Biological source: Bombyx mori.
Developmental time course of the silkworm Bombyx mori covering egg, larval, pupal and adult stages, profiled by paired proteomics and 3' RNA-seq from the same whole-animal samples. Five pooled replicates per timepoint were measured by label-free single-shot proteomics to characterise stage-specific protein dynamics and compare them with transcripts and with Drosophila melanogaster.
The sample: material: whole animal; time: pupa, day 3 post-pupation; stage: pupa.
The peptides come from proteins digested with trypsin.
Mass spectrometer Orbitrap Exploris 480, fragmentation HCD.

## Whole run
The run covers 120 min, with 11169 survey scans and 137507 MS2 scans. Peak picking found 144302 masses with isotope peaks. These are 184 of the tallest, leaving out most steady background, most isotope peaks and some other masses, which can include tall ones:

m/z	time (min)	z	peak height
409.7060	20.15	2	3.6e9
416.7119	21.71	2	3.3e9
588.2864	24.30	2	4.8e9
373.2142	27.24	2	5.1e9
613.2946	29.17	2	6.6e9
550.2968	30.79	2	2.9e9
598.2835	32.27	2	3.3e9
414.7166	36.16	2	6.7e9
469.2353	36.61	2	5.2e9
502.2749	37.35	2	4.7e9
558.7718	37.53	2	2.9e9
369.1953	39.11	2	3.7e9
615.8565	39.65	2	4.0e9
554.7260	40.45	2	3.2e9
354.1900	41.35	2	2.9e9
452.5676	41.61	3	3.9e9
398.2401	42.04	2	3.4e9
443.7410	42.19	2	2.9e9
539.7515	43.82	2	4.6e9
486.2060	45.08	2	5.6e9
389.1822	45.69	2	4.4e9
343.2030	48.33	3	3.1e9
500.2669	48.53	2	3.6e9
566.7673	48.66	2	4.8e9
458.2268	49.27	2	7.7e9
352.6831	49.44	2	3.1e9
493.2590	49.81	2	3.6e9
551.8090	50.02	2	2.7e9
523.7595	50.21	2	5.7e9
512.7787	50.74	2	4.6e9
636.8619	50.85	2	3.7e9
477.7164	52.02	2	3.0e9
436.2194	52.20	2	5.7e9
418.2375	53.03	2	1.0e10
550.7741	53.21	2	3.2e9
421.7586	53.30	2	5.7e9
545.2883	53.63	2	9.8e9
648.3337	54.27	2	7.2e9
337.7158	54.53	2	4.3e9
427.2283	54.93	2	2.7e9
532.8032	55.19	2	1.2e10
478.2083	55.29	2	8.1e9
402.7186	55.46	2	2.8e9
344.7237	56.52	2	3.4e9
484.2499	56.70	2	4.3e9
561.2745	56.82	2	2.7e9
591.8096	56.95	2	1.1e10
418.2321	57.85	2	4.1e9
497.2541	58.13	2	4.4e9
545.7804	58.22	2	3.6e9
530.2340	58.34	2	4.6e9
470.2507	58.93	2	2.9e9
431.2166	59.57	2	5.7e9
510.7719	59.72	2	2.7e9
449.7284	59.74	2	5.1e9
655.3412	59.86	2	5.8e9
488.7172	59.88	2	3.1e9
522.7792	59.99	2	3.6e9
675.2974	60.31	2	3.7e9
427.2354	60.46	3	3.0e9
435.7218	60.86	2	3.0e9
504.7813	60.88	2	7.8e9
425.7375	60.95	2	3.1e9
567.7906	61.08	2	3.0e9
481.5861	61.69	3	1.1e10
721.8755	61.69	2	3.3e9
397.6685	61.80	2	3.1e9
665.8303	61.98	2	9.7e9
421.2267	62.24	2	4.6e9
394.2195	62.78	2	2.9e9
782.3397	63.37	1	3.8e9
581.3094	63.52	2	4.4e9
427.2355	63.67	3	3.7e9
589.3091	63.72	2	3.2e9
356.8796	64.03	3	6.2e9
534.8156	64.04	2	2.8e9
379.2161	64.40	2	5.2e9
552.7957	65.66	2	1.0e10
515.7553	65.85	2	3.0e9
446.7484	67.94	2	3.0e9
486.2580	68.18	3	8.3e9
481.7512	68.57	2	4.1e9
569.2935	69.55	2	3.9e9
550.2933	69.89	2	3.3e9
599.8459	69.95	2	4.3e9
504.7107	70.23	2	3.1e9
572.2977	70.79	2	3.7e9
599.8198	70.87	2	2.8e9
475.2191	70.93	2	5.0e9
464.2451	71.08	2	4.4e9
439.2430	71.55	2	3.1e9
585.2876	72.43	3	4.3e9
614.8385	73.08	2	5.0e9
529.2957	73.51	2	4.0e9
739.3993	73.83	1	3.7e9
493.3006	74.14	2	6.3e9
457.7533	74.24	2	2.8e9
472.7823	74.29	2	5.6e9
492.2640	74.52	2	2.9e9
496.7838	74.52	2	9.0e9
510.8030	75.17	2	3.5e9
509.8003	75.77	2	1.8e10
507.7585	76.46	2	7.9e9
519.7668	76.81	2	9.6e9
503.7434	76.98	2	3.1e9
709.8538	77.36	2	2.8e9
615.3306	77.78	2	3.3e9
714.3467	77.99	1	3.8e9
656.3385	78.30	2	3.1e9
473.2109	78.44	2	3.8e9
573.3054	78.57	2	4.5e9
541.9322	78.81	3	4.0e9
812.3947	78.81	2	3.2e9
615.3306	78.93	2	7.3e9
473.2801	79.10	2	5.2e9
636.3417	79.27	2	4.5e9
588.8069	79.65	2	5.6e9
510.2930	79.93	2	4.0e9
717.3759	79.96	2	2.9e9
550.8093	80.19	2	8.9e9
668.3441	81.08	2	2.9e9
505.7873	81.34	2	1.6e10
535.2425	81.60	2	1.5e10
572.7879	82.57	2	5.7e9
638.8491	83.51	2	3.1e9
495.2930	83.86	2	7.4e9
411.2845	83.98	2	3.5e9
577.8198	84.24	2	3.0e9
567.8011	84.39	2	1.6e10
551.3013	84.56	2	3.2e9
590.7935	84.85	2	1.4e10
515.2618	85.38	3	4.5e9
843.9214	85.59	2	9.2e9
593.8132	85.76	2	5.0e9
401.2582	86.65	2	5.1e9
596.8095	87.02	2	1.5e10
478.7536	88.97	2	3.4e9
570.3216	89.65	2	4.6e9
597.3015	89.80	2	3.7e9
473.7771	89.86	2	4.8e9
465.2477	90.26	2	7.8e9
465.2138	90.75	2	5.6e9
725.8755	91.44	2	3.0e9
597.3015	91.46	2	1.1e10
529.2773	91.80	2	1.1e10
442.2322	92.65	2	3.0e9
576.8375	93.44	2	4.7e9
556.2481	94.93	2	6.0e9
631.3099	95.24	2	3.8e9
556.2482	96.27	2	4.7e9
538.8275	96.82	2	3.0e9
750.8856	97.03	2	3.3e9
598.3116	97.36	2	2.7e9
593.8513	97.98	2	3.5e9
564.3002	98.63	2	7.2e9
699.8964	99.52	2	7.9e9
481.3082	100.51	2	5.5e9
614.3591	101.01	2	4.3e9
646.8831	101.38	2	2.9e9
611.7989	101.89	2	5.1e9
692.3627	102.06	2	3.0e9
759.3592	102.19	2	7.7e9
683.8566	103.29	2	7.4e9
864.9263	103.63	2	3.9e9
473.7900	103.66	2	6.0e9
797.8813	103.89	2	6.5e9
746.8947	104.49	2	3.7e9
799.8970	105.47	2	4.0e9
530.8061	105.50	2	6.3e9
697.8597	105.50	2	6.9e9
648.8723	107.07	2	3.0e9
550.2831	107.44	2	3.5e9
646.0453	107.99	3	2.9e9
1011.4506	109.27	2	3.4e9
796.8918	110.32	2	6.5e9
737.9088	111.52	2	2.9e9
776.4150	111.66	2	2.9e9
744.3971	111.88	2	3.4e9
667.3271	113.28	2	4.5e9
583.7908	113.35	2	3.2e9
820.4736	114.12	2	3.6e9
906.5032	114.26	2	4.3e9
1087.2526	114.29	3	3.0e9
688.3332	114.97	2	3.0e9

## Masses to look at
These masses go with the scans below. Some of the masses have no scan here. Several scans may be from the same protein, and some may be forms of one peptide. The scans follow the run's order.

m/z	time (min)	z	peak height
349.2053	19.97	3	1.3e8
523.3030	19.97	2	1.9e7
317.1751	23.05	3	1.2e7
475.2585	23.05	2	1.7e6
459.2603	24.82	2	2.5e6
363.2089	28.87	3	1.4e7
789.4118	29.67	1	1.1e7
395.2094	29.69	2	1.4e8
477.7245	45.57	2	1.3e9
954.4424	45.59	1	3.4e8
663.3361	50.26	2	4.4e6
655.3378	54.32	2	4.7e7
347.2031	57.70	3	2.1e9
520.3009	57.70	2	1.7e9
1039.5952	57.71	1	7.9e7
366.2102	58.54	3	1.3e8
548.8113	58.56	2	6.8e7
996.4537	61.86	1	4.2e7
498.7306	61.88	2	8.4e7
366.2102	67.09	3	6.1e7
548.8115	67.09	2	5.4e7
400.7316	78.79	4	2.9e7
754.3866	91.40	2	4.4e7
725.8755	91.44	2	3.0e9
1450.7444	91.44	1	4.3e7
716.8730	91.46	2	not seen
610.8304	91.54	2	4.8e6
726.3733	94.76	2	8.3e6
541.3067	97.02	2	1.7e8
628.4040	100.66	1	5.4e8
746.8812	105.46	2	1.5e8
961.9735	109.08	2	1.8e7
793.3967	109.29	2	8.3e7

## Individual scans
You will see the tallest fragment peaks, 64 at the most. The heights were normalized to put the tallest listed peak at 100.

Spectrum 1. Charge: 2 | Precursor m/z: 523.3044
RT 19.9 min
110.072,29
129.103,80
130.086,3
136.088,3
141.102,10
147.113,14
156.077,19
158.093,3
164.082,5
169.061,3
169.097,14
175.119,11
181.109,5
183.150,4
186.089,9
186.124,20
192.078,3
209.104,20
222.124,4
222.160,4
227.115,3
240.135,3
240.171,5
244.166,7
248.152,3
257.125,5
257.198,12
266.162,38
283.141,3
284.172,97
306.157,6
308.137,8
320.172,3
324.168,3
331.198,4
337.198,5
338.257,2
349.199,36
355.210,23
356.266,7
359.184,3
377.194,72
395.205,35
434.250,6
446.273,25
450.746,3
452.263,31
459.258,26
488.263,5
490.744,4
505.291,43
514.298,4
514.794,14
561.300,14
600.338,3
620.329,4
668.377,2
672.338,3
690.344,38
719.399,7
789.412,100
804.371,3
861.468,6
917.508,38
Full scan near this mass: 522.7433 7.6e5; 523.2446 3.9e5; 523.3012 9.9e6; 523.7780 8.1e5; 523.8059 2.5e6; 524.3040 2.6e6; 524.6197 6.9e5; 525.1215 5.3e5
Peaks accounted for: y1 +R (175.119); y4 +GLT (446.273); y5 +D (561.300); y6 +E (690.344); y7 +V (789.412); y7(2+) (395.205); y8 +K (917.508); y8(2+) (459.258); b2 +KK (257.198); b3 +V (356.266); b5 +ED (600.338); y1-NH3 (158.093); y6-H2O (672.338); y8-NH3(2+) (450.746); b2-NH3 (240.171); b3-H2O (338.257); parent-H2O(2+) (514.298); parent-NH3(2+) (514.794)
Peptide: KKVEDGLTR (99%)

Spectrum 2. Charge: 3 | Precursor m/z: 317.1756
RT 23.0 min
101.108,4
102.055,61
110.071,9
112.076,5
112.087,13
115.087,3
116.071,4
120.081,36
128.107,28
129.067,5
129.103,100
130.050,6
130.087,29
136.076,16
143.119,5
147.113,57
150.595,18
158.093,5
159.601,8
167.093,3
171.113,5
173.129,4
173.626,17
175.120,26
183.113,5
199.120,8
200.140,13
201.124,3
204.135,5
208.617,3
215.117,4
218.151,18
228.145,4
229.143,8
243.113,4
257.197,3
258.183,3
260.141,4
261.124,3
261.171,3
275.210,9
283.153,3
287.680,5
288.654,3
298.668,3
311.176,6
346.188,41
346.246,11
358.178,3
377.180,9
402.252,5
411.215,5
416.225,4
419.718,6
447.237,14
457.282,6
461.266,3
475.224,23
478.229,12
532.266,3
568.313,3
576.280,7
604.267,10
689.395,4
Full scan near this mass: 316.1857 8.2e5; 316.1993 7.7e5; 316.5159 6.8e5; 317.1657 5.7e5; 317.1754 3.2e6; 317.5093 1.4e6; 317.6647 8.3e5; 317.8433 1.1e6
Peaks accounted for: y1 +K (147.113); y2 +K (275.210); y3 +A (346.246); y3(2+) (173.626); b1 +(+42.01)-R (199.120); b2 +F (346.188); b4 +EE (604.267); y1-H2O (129.103); y1-NH3 (130.087); y2-H2O (257.197); y2-NH3 (258.183); y4-H2O (457.282); y4-H2O(2+) (229.143); a3 (447.237); a4 (576.280); parent-H2O(3+) (311.176); imm. K (101.108); imm. E (102.055); imm. R-NH3 (112.087); imm. F (120.081)
Peptide: (+42.01)-RFEEAKK (75%)

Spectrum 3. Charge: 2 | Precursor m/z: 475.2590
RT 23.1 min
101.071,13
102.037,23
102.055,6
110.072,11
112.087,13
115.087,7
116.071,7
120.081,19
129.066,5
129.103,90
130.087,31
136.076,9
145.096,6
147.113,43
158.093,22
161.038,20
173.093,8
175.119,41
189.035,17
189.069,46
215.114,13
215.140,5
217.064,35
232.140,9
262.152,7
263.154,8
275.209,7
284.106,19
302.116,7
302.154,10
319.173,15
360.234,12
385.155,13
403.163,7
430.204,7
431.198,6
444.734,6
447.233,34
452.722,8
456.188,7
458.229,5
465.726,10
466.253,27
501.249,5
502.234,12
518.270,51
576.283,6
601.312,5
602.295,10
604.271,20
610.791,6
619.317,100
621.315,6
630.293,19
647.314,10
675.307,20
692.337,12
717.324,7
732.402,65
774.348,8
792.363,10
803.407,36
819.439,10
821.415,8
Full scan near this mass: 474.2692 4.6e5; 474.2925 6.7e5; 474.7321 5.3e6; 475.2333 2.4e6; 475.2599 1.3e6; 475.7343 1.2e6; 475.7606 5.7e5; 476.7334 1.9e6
Peaks accounted for: y1 +K (147.113); y2 +K (275.209); b4 (604.271); b5 +A (675.307); b6 +K (803.407); y1-H2O (129.103); y1-NH3 (130.087); a3 (447.233); a4 (576.283); a5 (647.314); parent-H2O(2+) (466.253); int EEAK (458.229); imm. E (102.055); imm. R-NH3 (112.087); imm. F (120.081)
Peptide: (+42.01)-RFEEAKK (55%)

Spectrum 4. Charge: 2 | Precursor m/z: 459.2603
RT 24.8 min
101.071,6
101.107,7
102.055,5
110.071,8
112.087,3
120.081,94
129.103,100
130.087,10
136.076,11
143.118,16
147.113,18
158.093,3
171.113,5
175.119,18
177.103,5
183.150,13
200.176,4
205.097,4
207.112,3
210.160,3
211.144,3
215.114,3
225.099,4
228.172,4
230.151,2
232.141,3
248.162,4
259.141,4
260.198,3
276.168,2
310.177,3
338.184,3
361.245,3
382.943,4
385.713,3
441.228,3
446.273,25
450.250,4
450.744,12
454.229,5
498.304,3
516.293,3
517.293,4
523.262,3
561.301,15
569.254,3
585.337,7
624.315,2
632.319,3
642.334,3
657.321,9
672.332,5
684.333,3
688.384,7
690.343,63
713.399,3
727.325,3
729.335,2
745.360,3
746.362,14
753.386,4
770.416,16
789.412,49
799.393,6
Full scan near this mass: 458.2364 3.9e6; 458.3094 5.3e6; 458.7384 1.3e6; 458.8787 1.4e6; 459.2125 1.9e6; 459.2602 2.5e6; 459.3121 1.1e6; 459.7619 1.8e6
Compared with scan 1, the neutral mass is about 128.09 Da lighter. The peaks in common include that scan's y1, y4, y5, y6 and y7. Shifted by that mass: that scan's b3 to 228.172 (b2 here).
Peaks accounted for: y1 +R (175.119); y2 +T (276.168); y4 +GL (446.273); y5 +D (561.301); y6 +E (690.343); y7 +V (789.412); b2 +KV (228.172); y1-NH3 (158.093); y2-NH3 (259.141); y6-H2O (672.332); b2-H2O (210.160); b2-NH3 (211.144); b4-H2O (454.229); a1 (101.107); a2 (200.176); parent-H2O(2+) (450.250); parent-NH3(2+) (450.744); imm. E (102.055); imm. R-NH3 (112.087)
Peptide: KVEDGLTR (90%)
Apparently also in the isolation window: FGQSHLTK, charge 2, m/z 459.25; its peaks: y1 (147.113); b2 (205.097); y2 (248.162); y3 (361.245); y4 (498.304); y5 (585.337); y6 (713.399); y7 (770.416)

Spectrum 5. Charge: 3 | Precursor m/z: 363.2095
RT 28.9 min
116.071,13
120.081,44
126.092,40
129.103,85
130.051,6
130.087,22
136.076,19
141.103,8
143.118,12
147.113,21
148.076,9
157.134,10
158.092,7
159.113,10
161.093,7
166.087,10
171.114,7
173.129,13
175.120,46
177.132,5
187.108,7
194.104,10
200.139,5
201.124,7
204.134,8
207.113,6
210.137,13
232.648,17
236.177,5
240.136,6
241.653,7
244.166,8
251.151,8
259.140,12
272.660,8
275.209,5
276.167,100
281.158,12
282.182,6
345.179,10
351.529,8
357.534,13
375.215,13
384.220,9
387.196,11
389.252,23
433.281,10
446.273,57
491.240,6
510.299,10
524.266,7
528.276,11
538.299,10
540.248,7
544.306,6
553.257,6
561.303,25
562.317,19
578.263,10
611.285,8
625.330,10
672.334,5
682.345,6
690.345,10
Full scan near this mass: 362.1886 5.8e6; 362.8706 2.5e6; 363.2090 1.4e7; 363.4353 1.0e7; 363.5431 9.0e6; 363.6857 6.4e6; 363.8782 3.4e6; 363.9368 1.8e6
Relative to scan 1, the neutral mass is about 42.01 Da heavier. Shared peaks include that scan's y1, y4, y5 and y6.
Peaks accounted for: y1 +R (175.120); y2 +T (276.167); y3 +L (389.252); y4 +G (446.273); y5 +D (561.303); y5(2+) (281.158); y6 +E (690.345); b1 +(+42.01)-K (171.114); y1-NH3 (158.092); y2-NH3 (259.140); y6-H2O (672.334); b2-NH3 (282.182); b2-H2O(2+) (141.103); b4-NH3 (510.299); b6-NH3 (682.345); a1 (143.118); parent-NH3(3+) (357.534)
Peptide: (+42.01)-KKVEDGLTR (85%) / KK(+42.01)VEDGLTR (5%)

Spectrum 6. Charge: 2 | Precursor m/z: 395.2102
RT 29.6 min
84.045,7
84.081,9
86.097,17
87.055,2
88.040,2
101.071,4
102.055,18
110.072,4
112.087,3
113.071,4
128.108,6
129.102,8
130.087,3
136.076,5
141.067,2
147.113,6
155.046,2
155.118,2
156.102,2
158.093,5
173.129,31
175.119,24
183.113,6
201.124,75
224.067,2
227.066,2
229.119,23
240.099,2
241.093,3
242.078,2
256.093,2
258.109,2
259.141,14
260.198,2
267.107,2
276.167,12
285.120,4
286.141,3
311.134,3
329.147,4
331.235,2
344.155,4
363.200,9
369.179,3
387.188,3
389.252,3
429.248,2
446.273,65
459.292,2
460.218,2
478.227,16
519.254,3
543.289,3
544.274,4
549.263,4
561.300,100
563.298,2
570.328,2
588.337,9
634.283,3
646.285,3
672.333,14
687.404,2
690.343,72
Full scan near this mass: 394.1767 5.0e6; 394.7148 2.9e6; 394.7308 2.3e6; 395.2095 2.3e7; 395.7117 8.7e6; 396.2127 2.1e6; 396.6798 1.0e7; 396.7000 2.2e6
Against scan 4, this peptide measures about 128.10 Da lighter. Shared peaks include that scan's y1, y2, y4, y5 and y6.
Peaks accounted for: y1 +R (175.119); y2 +T (276.167); y3 +L (389.252); y4 +G (446.273); y5 +D (561.300); y6 +E (690.343); b2 +VE (229.119); y1-NH3 (158.093); y2-NH3 (259.141); y4-NH3 (429.248); y5-H2O (543.289); y5-NH3 (544.274); y6-H2O (672.333); a2 (201.124); int DGL (286.141); int DGLT (387.188); imm. E-H2O (84.045); imm. L/I (86.097); imm. D (88.040); imm. E (102.055); imm. R-NH3 (112.087)
Peptide: VEDGLTR (99%)

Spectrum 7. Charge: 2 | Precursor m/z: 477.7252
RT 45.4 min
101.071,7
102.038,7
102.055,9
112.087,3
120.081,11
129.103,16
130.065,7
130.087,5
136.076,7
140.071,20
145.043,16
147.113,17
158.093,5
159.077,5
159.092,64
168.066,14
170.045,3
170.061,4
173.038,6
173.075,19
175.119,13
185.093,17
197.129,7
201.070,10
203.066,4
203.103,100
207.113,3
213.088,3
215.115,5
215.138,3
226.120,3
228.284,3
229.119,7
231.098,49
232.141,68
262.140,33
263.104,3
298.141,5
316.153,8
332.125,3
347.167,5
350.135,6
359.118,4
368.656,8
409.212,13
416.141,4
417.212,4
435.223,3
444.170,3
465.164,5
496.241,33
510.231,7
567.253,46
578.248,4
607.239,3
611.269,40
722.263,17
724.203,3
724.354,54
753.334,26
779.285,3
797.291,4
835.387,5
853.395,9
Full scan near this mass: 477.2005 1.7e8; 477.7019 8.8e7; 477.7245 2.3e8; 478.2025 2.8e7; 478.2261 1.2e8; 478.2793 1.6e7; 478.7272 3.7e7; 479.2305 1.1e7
Peaks accounted for: y1 +K (147.113); y2 +D (262.140); y3 +F (409.212); y4 +S (496.241); y5 +D (611.269); y6 +I (724.354); y7 +E (853.395); b2 +TE (231.098); y1-H2O (129.103); y1-NH3 (130.087); y7-H2O (835.387); b2-H2O (213.088); a2 (203.103); int DS (203.066); int ID (229.119); int FD (263.104); int IDS-H2O (298.141); int IDS (316.153); int DSF-H2O (332.125); int DSF (350.135); int DSFD (465.164); imm. E (102.055); imm. F (120.081)
Peptide: TEIDSFDK (99%)

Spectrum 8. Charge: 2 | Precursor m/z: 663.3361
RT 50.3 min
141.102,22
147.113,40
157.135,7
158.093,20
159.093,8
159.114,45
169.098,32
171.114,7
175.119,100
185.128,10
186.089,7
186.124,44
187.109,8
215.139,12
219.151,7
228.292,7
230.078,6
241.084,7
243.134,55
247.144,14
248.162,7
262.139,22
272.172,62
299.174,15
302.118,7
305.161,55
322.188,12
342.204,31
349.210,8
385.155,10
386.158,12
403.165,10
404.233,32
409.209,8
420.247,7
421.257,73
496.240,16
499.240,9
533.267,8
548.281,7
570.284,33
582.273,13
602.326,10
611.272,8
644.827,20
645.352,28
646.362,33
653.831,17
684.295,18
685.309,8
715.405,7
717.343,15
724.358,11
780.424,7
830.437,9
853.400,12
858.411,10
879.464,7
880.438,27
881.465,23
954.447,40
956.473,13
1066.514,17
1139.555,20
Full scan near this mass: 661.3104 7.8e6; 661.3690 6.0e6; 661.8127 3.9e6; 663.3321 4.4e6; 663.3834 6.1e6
Compared with scan 7, this peptide measures about 371.22 Da heavier. The peaks in common include that scan's y1, y2, y3, y4, y5, y6 and y7. Moved by the same mass: that scan's b2 to 602.326 (b5 here).
Peaks accounted for: y1 +K (147.113); y2 +D (262.139); y3 +F (409.209); y4 +S (496.240); y5 +D (611.272); y6 +I (724.358); y7 +E (853.400); y8 +T (954.447); y9 +K(+57.02) (1139.555); y9(2+) (570.284); b2 +SV (187.109); b5 +K(+57.02)TE (602.326); b6 +I (715.405); b7 +D (830.437); b2-H2O (169.098); a2 (159.114)
Peptide: SVK(+57.02)TEIDSFDK (90%)

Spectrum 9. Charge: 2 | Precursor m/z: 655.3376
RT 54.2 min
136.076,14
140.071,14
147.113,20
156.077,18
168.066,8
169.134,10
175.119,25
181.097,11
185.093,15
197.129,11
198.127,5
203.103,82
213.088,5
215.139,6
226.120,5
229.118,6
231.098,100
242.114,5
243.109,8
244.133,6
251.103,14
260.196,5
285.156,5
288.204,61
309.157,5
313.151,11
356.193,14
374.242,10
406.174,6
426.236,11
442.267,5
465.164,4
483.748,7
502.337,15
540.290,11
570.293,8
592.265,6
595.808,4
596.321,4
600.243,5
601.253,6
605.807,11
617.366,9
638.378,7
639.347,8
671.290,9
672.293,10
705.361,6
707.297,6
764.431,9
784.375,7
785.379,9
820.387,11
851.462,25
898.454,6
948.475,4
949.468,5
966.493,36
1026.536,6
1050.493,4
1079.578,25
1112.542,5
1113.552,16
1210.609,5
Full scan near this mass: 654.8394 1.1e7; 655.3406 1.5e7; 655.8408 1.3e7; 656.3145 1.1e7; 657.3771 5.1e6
Compared with scan 7, the neutral mass is about 355.22 Da heavier. The peaks in common include that scan's b2 and y1. Moved by the same mass: scan 7's y2 to 617.366 (y5 here), y3 to 764.431 (y6 here), y4 to 851.462 (y7 here), y5 to 966.493 (y8 here), y6 to 1079.578 (y9 here).
Peaks accounted for: y1 +K (147.113); y2 +L (260.196); y3 +N (374.242); y4 +K (502.337); y5 +D (617.366); y6 +F (764.431); y7 +S (851.462); y7(2+) (426.236); y8 +D (966.493); y8(2+) (483.748); y9 +I (1079.578); y9(2+) (540.290); b2 +TE (231.098); y8-H2O (948.475); y8-NH3 (949.468); y10-H2O(2+) (595.808); b2-H2O (213.088); a2 (203.103); int ID (229.118); int DSFD (465.164)
Peptide: TEIDSFDKNLK (99%)

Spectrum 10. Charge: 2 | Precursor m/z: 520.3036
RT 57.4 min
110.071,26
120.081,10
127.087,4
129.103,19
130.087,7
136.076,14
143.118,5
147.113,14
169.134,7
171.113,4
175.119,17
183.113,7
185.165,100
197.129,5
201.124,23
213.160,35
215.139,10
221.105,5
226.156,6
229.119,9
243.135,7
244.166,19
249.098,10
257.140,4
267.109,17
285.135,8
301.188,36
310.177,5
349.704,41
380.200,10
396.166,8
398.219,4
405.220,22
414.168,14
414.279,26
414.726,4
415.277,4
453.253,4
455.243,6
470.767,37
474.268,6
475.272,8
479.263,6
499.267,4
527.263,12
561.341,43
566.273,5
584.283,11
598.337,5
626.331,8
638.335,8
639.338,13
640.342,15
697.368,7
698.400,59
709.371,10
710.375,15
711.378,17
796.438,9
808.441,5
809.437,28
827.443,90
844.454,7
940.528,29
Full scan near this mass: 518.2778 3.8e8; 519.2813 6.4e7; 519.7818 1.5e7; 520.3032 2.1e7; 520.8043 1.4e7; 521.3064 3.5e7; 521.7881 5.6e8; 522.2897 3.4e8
Peaks accounted for: y1 +K (147.113); y2 +P (244.166); y3 +G (301.188); y5 +FL (561.341); y6 +H (698.400); y6(2+) (349.704); y7 +E (827.443); y8 +L (940.528); y8(2+) (470.767); b2 +VL (213.160); b4 +EH (479.263); b5 +F (626.331); b7 +LG (796.438); y1-H2O (129.103); y1-NH3 (130.087); y2-H2O (226.156); y7-H2O (809.437); y7-H2O(2+) (405.220); a2 (185.165); a5 (598.337); int LG-CO (143.118); int LG (171.113); int LE-CO (215.139); int LE (243.135); int EH-H2O (249.098); int HF-CO (257.140); int EH (267.109); int HF (285.135); int HFL (398.219); int HFLG (455.243); int LEHF (527.263); imm. H (110.071); imm. F (120.081)
Peptide: VLEHFLGPK (99%)

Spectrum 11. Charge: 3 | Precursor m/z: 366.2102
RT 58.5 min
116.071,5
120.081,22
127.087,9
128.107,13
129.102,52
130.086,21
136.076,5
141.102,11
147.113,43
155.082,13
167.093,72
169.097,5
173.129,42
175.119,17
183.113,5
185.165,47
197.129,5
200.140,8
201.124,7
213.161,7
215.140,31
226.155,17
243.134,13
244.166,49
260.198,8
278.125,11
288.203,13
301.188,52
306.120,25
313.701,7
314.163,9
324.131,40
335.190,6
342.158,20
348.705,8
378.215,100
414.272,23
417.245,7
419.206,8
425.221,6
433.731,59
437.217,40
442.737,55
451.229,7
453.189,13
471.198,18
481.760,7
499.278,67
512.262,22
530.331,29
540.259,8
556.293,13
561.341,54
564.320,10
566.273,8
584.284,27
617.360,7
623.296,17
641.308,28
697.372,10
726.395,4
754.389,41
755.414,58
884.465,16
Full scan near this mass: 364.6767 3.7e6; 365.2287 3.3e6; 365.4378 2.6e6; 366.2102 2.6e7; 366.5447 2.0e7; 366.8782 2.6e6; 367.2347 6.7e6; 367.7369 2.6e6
Against scan 10, this peptide measures about 57.02 Da heavier. Recurring here: scan 10's b2, y1, y2, y3 and y5. Shifted by that mass, divided by the ion's charge: scan 10's y6 to 755.414, y6(2+) to 378.215, y7 to 884.465, y8(2+) to 499.278.
Peaks accounted for: y1 +K (147.113); y2 +P (244.166); y3 +G (301.188); y4 +L (414.272); y5 +F (561.341); y6 +H(+57.02) (755.414); y6(2+) (378.215); y7 +E (884.465); y7(2+) (442.737); y8(2+) +L (499.278); b2 +VL (213.161); y1-H2O (129.102); y1-NH3 (130.086); y2-H2O (226.155); y7-H2O(2+) (433.731); a2 (185.165); int GP-CO (127.087); int GP (155.082); int LE-CO (215.140); int LE (243.134); int EH(+57.02)-H2O (306.120); int H(+57.02)F-CO (314.163); int EH(+57.02) (324.131); int H(+57.02)F (342.158); int LEH(+57.02)-H2O (419.206); int LEH(+57.02) (437.217); int EH(+57.02)F-H2O (453.189); int EH(+57.02)F (471.198); int H(+57.02)FLG (512.262); int LEH(+57.02)F (584.284); imm. F (120.081)
Peptide: VLEH(+57.02)FLGPK (90%)

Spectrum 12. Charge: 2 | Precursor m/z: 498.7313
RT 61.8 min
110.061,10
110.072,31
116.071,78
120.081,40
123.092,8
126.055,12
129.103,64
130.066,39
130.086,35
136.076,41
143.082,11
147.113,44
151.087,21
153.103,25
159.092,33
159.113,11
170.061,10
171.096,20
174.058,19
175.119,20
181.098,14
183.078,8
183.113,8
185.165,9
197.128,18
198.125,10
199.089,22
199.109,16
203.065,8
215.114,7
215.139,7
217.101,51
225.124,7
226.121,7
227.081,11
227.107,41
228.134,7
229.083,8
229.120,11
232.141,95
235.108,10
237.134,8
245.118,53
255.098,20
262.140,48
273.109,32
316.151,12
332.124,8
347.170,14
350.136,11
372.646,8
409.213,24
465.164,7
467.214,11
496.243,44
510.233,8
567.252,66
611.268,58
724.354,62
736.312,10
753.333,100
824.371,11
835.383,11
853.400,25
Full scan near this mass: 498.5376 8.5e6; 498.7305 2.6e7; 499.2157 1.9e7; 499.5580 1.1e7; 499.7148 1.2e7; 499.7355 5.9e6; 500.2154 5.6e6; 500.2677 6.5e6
Compared with scan 7, the neutral mass is about 42.01 Da heavier. Shared peaks include that scan's y1, y2, y3, y4, y5, y6 and y7. Shifted by that mass: that scan's b2 to 273.109.
Peaks accounted for: y1 +K (147.113); y2 +D (262.140); y3 +F (409.213); y4 +S (496.243); y5 +D (611.268); y6 +I (724.354); y7 +E (853.400); b2 +(+42.01)-TE (273.109); y1-H2O (129.103); y1-NH3 (130.086); y7-H2O (835.383); b2-H2O (255.098); a1 (116.071); a2 (245.118); int IDS (316.151); int DSF-H2O (332.124); int DSF (350.136); int DSFD (465.164); imm. F (120.081)
Peptide: (+42.01)-TEIDSFDK (90%)

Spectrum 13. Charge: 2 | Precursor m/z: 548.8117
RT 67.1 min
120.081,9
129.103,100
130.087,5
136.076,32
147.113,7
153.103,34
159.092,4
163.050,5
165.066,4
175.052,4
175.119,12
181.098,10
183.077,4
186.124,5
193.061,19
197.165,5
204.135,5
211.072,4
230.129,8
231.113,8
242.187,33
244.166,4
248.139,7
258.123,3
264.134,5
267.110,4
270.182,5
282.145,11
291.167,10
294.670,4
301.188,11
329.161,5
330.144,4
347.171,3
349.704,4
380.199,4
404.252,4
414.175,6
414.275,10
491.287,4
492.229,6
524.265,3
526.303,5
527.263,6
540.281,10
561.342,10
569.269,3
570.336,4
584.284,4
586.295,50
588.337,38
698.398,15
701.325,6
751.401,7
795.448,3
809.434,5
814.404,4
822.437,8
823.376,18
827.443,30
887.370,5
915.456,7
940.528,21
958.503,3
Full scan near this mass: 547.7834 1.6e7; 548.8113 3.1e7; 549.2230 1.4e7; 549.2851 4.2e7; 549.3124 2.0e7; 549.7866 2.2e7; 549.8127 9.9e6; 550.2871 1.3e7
The same neutral mass as scan 11, at another charge, but 9 min later. A modification may sit on another residue here, which would move the fragments between the two sites. Shared peaks include scan 11's y1, y2, y3, y4 and y5.
Peaks accounted for: y1 +K (147.113); y2 +P (244.166); y3 +G (301.188); y4 +L (414.275); y5 +F (561.342); y6 +H (698.398); y6(2+) (349.704); y7 +E (827.443); y8 +L (940.528); b2 +(+57.02)-VL (270.182); y1-NH3 (130.087); y7-H2O (809.434); a1 (129.103); a2 (242.187); int EHF (414.175); int LEHF (527.263); imm. F (120.081)
Peptide: (+57.02)-VLEHFLGPK (85%)

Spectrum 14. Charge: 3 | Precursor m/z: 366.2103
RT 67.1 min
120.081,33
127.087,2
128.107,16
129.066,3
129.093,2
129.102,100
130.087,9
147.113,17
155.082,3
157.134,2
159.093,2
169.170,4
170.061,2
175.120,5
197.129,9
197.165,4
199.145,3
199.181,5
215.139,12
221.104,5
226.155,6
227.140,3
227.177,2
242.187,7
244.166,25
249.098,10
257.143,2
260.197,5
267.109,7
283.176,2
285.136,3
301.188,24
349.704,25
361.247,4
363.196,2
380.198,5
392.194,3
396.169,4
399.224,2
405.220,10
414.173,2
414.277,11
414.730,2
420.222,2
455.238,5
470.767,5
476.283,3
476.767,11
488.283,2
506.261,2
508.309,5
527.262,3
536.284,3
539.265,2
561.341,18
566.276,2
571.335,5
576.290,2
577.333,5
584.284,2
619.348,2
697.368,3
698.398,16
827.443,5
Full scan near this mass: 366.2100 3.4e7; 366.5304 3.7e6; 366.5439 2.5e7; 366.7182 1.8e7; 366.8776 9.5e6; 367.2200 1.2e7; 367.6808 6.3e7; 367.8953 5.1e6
The same neutral mass as scan 13, at another charge and at about the same time. Recurring here: scan 13's y1, y2, y3, y5, y6, y6(2+) and y7.
Peaks accounted for: y1 +K (147.113); y2 +P (244.166); y3 +G (301.188); y5 +FL (561.341); y6 +H (698.398); y6(2+) (349.704); y7 +E (827.443); y8(2+) +L (470.767); b3 +(+57.02)-VLE (399.224); b4 +H (536.284); y1-NH3 (130.087); y2-H2O (226.155); y2-NH3 (227.140); y3-H2O (283.176); y7-H2O(2+) (405.220); a1 (129.102); a2 (242.187); int GP-CO (127.087); int GP (155.082); int EH-H2O (249.098); int HF-CO (257.143); int EH (267.109); int HF (285.136); int HFLG (455.238); int LEHF (527.262); imm. F (120.081)
Peptide: (+57.02)-VLEHFLGPK (90%)

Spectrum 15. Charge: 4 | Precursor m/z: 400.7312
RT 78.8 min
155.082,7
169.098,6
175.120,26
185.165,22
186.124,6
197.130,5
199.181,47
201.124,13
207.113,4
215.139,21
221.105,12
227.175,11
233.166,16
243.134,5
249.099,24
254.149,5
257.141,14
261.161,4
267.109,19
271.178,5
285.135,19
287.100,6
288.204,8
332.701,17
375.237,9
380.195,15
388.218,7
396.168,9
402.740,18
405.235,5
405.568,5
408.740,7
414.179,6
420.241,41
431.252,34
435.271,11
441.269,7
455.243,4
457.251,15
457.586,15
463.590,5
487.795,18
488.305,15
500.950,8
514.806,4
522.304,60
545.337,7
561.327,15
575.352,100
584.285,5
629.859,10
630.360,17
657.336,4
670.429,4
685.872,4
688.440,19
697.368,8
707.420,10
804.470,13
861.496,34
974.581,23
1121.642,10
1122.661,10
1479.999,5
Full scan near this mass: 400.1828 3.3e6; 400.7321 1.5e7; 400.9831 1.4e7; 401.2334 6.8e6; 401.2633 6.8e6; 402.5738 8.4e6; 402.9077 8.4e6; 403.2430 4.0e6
Against scan 10, the neutral mass is about 560.30 Da heavier. Shifted by that mass, divided by the ion's charge: that scan's y1 to 707.420 (y5 here), y2 to 804.470 (y6 here), y3 to 861.496 (y7 here), y5 to 1121.642 (y9 here), y6(2+) to 629.859 (y10(2+) here).
Peaks accounted for: y1 +R (175.120); y2 +L (288.204); y3 +F (435.271); y4 +S (522.304); y5 +K(+57.02) (707.420); y6 +P (804.470); y6(2+) (402.740); y7 +G (861.496); y7(2+) (431.252); y8 +L (974.581); y8(2+) (487.795); y9 +F (1121.642); y9(2+) (561.327); y10(2+) +H (629.859); y10(3+) (420.241); y12(3+) +LE (500.950); y2-NH3 (271.178); y11-NH3(2+) (685.872); a2 (185.165); int LEH (380.195); int EHF-H2O (396.168); int EHF (414.179); int HFLG (455.243); int PK(+57.02)SFL (630.360)
Peptide: VLEHFLGPK(+57.02)SFLR (90%)

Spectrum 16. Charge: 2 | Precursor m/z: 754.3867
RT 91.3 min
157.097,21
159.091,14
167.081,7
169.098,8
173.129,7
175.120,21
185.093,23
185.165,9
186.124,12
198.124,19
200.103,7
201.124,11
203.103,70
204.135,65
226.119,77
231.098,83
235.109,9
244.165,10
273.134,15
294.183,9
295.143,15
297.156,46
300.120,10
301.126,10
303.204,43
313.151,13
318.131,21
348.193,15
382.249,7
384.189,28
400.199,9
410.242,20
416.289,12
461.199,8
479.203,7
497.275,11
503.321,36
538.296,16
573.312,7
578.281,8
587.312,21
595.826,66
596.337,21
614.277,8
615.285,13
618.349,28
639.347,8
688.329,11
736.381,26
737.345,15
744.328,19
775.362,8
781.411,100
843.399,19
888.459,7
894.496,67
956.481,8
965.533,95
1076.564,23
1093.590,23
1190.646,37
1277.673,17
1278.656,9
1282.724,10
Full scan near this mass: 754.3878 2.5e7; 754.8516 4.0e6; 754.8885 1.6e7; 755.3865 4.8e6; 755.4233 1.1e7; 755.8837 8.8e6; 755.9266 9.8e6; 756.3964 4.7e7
Peaks accounted for: none
Peptide: none found

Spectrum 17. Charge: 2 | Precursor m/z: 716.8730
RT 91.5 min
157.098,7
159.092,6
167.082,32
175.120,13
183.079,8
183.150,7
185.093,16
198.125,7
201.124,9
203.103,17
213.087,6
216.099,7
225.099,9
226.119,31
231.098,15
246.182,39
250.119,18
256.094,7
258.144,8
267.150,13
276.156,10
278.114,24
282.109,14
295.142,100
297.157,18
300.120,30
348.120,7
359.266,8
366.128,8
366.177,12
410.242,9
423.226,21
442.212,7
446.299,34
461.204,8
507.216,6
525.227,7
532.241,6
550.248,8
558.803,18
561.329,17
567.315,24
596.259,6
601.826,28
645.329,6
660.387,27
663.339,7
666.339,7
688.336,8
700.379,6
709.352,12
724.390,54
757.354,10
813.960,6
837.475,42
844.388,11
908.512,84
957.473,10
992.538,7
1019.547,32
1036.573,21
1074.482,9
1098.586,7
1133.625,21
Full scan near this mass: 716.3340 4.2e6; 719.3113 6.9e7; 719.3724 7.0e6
Peaks accounted for: y2 +VK (246.182); y3 +L (359.266); y4 +S (446.299); y5 +D (561.329); y6 +Y (724.390); y7 +I (837.475); y8 +A (908.512); y9 +Q (1036.573); y10 +P (1133.625); y10(2+) (567.315); y11(2+) +S(-18.01) (601.826); b2 +TE (231.098); b3 +S(-18.01) (300.120); b5 +PQ (525.227); b7 +AI (709.352); b10 +YDS (1074.482); y9-NH3 (1019.547); y10-NH3(2+) (558.803); b2-H2O (213.087); b3-H2O (282.109); b5-H2O (507.216); a2 (203.103); int S(-18.01)P (167.082); int PQ-CO (198.125); int SL (201.124); int PQ (226.119); int S(-18.01)PQ (295.142); int PQA (297.157); int YDS-H2O (348.120); int YDS (366.128); int S(-18.01)PQA (366.177); int PQAI (410.242); int PQAIYD (688.336)
Peptide: TES(-18.01)PQAIYDSLVK (90%)

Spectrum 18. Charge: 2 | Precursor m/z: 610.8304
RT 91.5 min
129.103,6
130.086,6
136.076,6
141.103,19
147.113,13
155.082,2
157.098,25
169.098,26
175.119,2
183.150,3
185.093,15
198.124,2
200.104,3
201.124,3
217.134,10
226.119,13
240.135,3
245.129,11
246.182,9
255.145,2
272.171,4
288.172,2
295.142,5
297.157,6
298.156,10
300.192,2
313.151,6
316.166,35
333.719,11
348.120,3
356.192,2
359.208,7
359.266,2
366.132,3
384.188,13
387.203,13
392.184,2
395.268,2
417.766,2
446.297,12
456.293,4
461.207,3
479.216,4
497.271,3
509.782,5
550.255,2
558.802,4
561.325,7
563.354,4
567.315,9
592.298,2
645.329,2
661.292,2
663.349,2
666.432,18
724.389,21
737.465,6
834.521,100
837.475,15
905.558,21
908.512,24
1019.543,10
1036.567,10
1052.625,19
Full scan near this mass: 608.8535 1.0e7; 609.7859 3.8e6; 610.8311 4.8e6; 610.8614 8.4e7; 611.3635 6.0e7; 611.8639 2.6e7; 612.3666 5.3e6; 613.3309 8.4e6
Against scan 17, this peptide measures about 212.09 Da lighter. Recurring here: scan 17's y3, y4, y5, y6, y7, y8, y9 and y10(2+). Shifted by that mass: scan 17's b7 to 497.271 (b5 here).
Peaks accounted for: y1 +K (147.113); y2 +V (246.182); y3 +L (359.266); y4 +S (446.297); y5 +D (561.325); y6 +Y (724.389); y7 +I (837.475); y8 +A (908.512); y9 +Q (1036.567); y10(2+) +P (567.315); b2 +SP (185.093); b3 +Q (313.151); b4 +A (384.188); b5 +I (497.271); y1-H2O (129.103); y1-NH3 (130.086); y9-NH3 (1019.543); y9-H2O(2+) (509.782); y10-NH3(2+) (558.802); b3-H2O (295.142); a2 (157.098); a4 (356.192); int PQA (297.157); int SLV (300.192); int YDS-H2O (348.120); int YDS (366.132); int IYD (392.184); int IYDS (479.216); imm. Y (136.076)
Peptide: SPQAIYDSLVK (99%)

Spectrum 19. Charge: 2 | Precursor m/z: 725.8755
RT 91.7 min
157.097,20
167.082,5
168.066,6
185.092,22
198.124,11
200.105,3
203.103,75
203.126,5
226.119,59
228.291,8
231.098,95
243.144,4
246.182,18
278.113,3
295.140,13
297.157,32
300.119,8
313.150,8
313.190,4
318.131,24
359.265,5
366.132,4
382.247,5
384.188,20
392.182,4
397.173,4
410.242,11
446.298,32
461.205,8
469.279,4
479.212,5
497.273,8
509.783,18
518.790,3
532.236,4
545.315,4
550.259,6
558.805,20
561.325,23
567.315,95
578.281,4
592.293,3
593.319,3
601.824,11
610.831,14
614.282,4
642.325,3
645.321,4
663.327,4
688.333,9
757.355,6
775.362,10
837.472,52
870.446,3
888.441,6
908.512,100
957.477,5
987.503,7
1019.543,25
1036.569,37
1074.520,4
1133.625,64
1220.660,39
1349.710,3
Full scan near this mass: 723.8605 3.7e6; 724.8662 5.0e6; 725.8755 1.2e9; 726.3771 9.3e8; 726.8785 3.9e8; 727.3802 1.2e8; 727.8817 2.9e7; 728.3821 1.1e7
Against scan 17, this peptide measures about 18.00 Da heavier. The peaks in common include that scan's y3, y4, y5, y7, y8, y9, y10 and y10(2+). Moved by the same mass, divided by the ion's charge: scan 17's b3 to 318.131, y11(2+) to 610.831.
Peaks accounted for: y2 +VK (246.182); y3 +L (359.265); y4 +S (446.298); y5 +D (561.325); y7 +IY (837.472); y8 +A (908.512); y9 +Q (1036.569); y9(2+) (518.790); y10 +P (1133.625); y10(2+) (567.315); y11 +S (1220.660); y11(2+) (610.831); y12 +E (1349.710); b2 +TE (231.098); b3 +S (318.131); b6 +PQA (614.282); y9-NH3 (1019.543); y9-H2O(2+) (509.783); y10-NH3(2+) (558.805); y11-H2O(2+) (601.824); b3-H2O (300.119); b4-H2O (397.173); a2 (203.103); int SP-CO (157.097); int SP-H2O (167.082); int SP (185.092); int PQ-CO (198.124); int QA (200.105); int PQ (226.119); int SPQ-H2O (295.140); int PQA (297.157); int SPQ (313.150); int QAI (313.190); int YDS (366.132); int SPQA (384.188); int IYD (392.182); int PQAI (410.242); int IYDS (479.212); int PQAIYD (688.333)
Peptide: TESPQAIYDSLVK (99%)

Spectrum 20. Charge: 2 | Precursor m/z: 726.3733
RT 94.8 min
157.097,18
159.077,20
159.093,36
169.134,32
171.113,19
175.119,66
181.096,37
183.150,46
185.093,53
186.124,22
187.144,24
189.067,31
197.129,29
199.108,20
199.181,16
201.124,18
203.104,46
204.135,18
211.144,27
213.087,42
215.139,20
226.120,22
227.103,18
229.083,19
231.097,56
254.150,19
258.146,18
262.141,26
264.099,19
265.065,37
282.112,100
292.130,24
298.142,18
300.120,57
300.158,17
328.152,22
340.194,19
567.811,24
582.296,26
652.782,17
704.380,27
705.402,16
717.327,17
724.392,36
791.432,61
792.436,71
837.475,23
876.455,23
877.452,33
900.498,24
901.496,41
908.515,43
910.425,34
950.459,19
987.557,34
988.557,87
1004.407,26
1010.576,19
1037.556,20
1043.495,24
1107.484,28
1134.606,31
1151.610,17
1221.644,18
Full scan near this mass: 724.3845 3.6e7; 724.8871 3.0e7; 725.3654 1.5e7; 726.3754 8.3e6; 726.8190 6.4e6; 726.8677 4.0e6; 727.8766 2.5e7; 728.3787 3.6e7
Against scan 19, the neutral mass is about 1.00 Da heavier. Recurring here: scan 19's b2, y7 and y8. Shifted by that mass, divided by the ion's charge: scan 19's y9 to 1037.556, y10 to 1134.606, y10(2+) to 567.811, y11 to 1221.644.
Peaks accounted for: y6 (724.392); y7 +I (837.475); y8 +A (908.515); y9 +Q(+0.98) (1037.556); y10 +P (1134.606); y10(2+) (567.811); y11 +S (1221.644); b2 +TE (231.097); b2-H2O (213.087); b3-H2O (300.120); a2 (203.104); int PQ(+0.98)A (298.142)
Peptide: TESPQ(+0.98)AIYDSLVK (90%)

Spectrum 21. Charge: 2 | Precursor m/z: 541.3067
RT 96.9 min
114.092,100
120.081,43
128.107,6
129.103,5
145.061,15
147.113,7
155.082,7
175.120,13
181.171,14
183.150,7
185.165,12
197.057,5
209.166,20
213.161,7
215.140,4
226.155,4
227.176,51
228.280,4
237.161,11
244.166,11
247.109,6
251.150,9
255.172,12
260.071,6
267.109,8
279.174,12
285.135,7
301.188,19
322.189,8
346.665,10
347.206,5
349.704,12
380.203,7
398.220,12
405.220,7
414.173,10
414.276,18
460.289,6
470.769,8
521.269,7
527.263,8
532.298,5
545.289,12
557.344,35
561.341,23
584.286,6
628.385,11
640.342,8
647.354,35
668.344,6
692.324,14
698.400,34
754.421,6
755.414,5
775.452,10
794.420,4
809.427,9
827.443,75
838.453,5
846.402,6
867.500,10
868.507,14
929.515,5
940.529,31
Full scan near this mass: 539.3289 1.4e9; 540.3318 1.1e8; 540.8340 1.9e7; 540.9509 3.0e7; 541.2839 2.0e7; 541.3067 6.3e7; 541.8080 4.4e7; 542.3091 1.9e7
Against scan 11, this peptide measures about 15.01 Da lighter. Shared peaks include that scan's y1, y2, y3, y4 and y5.
Peaks accounted for: y1 +K (147.113); y2 +P (244.166); y3 +G (301.188); y4 +L (414.276); y5 +F (561.341); y6 +H (698.400); y6(2+) (349.704); y7 +E (827.443); y8 +L (940.529); y8(2+) (470.769); b2 +(+42.01)-VL (255.172); b4 +EH (521.269); b5 +F (668.344); b7 +LG (838.453); y1-H2O (129.103); y2-H2O (226.155); y7-H2O (809.427); y7-H2O(2+) (405.220); b2-H2O (237.161); a1 (114.092); a2 (227.176); parent-H2O(2+) (532.298); int GP (155.082); int EH (267.109); int HF (285.135); int HFL (398.220); int LEHF (527.263); imm. F (120.081)
Peptide: (+42.01)-VLEHFLGPK (80%)

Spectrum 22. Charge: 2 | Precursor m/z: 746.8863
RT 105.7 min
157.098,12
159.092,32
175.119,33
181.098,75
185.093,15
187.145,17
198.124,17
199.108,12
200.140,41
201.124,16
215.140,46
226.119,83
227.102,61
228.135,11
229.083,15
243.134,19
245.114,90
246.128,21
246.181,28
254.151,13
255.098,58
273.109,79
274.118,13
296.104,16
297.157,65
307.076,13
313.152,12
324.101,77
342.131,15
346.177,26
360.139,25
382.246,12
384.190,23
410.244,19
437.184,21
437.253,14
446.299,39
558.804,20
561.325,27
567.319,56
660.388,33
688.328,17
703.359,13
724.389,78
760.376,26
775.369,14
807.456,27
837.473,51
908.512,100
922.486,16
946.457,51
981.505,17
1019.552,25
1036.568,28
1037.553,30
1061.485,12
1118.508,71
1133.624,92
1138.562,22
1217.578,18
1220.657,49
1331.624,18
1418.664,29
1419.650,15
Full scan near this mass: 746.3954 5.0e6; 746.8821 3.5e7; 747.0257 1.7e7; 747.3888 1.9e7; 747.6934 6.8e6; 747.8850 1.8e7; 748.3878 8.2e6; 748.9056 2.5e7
Compared with scan 19, the neutral mass is about 42.02 Da heavier. Recurring here: that scan's y4, y5, y7, y8, y9, y10, y10(2+) and y11.
Peaks accounted for: y2 +VK (246.181); y4 +SL (446.299); y5 +D (561.325); y6 +Y (724.389); y7 +I (837.473); y8 +A (908.512); y9 +Q (1036.568); y10 +P (1133.624); y10(2+) (567.319); y11 +S (1220.657); b2 +(+42.01)-TE (273.109); b3 +S (360.139); y9-NH3 (1019.552); y10-NH3(2+) (558.804); b2-H2O (255.098); b3-H2O (342.131); a2 (245.114); int SP-CO (157.098); int SP (185.093); int PQ-CO (198.124); int SL (201.124); int PQ (226.119); int PQA (297.157); int SPQ (313.152); int SPQA (384.190); int PQAI (410.244); int PQAIYD (688.328)
Peptide: (+42.01)-TESPQAIYDSLVK (75%)

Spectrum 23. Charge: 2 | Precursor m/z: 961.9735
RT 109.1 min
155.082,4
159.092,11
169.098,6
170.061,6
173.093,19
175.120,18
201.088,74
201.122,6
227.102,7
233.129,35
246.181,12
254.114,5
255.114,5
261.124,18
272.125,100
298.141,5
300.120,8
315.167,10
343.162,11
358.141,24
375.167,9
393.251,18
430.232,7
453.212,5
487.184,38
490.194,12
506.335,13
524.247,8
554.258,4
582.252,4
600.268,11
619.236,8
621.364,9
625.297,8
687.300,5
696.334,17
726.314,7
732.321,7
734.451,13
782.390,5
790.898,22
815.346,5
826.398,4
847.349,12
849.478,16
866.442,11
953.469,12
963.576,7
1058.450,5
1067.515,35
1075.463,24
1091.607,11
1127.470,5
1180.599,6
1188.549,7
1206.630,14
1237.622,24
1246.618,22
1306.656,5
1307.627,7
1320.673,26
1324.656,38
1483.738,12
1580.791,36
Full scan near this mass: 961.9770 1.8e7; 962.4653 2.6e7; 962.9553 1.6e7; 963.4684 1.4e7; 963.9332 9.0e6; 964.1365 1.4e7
Peaks accounted for: y2 +VK (246.181); y3 +F (393.251); y4 +I (506.335); y5 +D (621.364); y6 +L (734.451); y7 +D (849.478); y9 +EL (1091.607); y10 +N(+0.98) (1206.630); y11 +N (1320.673); y12 +Y (1483.738); y13 +P (1580.791); y13(2+) (790.898); b2 +AE (201.088); b3 +A (272.125); b4 +A (343.162); y13-NH3(2+) (782.390); b3-H2O (254.114); a2 (173.093); a4 (315.167); parent-NH3(2+) (953.469); int AP (169.098); int PY-CO (233.129); int PY (261.124); int PYN (375.167); int PYNN(+0.98) (490.194); int PYNN(+0.98)E (619.236); int PYNN(+0.98)EL (732.321)
Peptide: AEAAPYNN(+0.98)ELDLDIFVK (98%)

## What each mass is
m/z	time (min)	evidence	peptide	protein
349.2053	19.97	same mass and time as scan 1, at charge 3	KKVEDGLTR	Apolipophorins (A0A8R2AHC4)
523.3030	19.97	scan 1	KKVEDGLTR	Apolipophorins (A0A8R2AHC4)
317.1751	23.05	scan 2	(+42.01)-RFEEAKK (uncertain)	Apolipophorins (A0A8R2AHC4), if the peptide is right
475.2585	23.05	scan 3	(+42.01)-RFEEAKK (uncertain)	Apolipophorins (A0A8R2AHC4), if the peptide is right
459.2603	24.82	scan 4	KVEDGLTR	Apolipophorins (A0A8R2AHC4)
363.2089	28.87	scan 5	(+42.01)-KKVEDGLTR (site uncertain)	Apolipophorins (A0A8R2AHC4)
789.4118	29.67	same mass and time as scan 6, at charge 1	VEDGLTR	Apolipophorins (A0A8R2AHC4)
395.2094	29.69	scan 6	VEDGLTR	Apolipophorins (A0A8R2AHC4)
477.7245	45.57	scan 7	TEIDSFDK	Apolipophorins (A0A8R2AHC4)
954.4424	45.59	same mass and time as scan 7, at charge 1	TEIDSFDK	Apolipophorins (A0A8R2AHC4)
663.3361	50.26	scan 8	SVK(+57.02)TEIDSFDK	Apolipophorins (A0A8R2AHC4)
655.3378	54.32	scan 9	TEIDSFDKNLK	Apolipophorins (A0A8R2AHC4)
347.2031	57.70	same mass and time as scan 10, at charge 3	VLEHFLGPK	Apolipophorins (A0A8R2AHC4)
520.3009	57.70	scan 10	VLEHFLGPK	Apolipophorins (A0A8R2AHC4)
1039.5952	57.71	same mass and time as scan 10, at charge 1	VLEHFLGPK	Apolipophorins (A0A8R2AHC4)
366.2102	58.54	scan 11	VLEH(+57.02)FLGPK	Apolipophorins (A0A8R2AHC4)
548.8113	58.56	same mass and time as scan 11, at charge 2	VLEH(+57.02)FLGPK	Apolipophorins (A0A8R2AHC4)
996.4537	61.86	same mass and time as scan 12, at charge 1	(+42.01)-TEIDSFDK	Apolipophorins (A0A8R2AHC4)
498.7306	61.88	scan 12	(+42.01)-TEIDSFDK	Apolipophorins (A0A8R2AHC4)
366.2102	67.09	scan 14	(+57.02)-VLEHFLGPK	Apolipophorins (A0A8R2AHC4)
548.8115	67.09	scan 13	(+57.02)-VLEHFLGPK	Apolipophorins (A0A8R2AHC4)
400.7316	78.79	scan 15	VLEHFLGPK(+57.02)SFLR	Apolipophorins (A0A8R2AHC4)
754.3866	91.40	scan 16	unlabelled	-
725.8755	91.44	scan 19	TESPQAIYDSLVK	Apolipophorins (A0A8R2AHC4)
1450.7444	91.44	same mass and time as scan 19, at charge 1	TESPQAIYDSLVK	Apolipophorins (A0A8R2AHC4)
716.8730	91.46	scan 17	TES(-18.01)PQAIYDSLVK	Apolipophorins (A0A8R2AHC4)
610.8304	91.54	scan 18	SPQAIYDSLVK	Apolipophorins (A0A8R2AHC4)
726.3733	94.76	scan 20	TESPQ(+0.98)AIYDSLVK	Apolipophorins (A0A8R2AHC4)
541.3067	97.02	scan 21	(+42.01)-VLEHFLGPK (uncertain)	Apolipophorins (A0A8R2AHC4), if the peptide is right
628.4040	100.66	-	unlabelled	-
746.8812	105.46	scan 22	(+42.01)-TESPQAIYDSLVK (uncertain)	Apolipophorins (A0A8R2AHC4), if the peptide is right
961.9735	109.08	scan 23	AEAAPYNN(+0.98)ELDLDIFVK	Apolipophorins (A0A8R2AHC4)
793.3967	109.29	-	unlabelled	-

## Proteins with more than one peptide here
- Scans 1, 4, 5, 6, 7, 8, 9, 10, 11, 12, 13, 14, 15, 17, 18, 19, 20 and 23: 11 peptides of Apolipophorins (A0A8R2AHC4). These scans cover residues 667-692, 699-707 and 711-741 of its 3317 residues. Scans 2, 3, 21 and 22 may belong here too.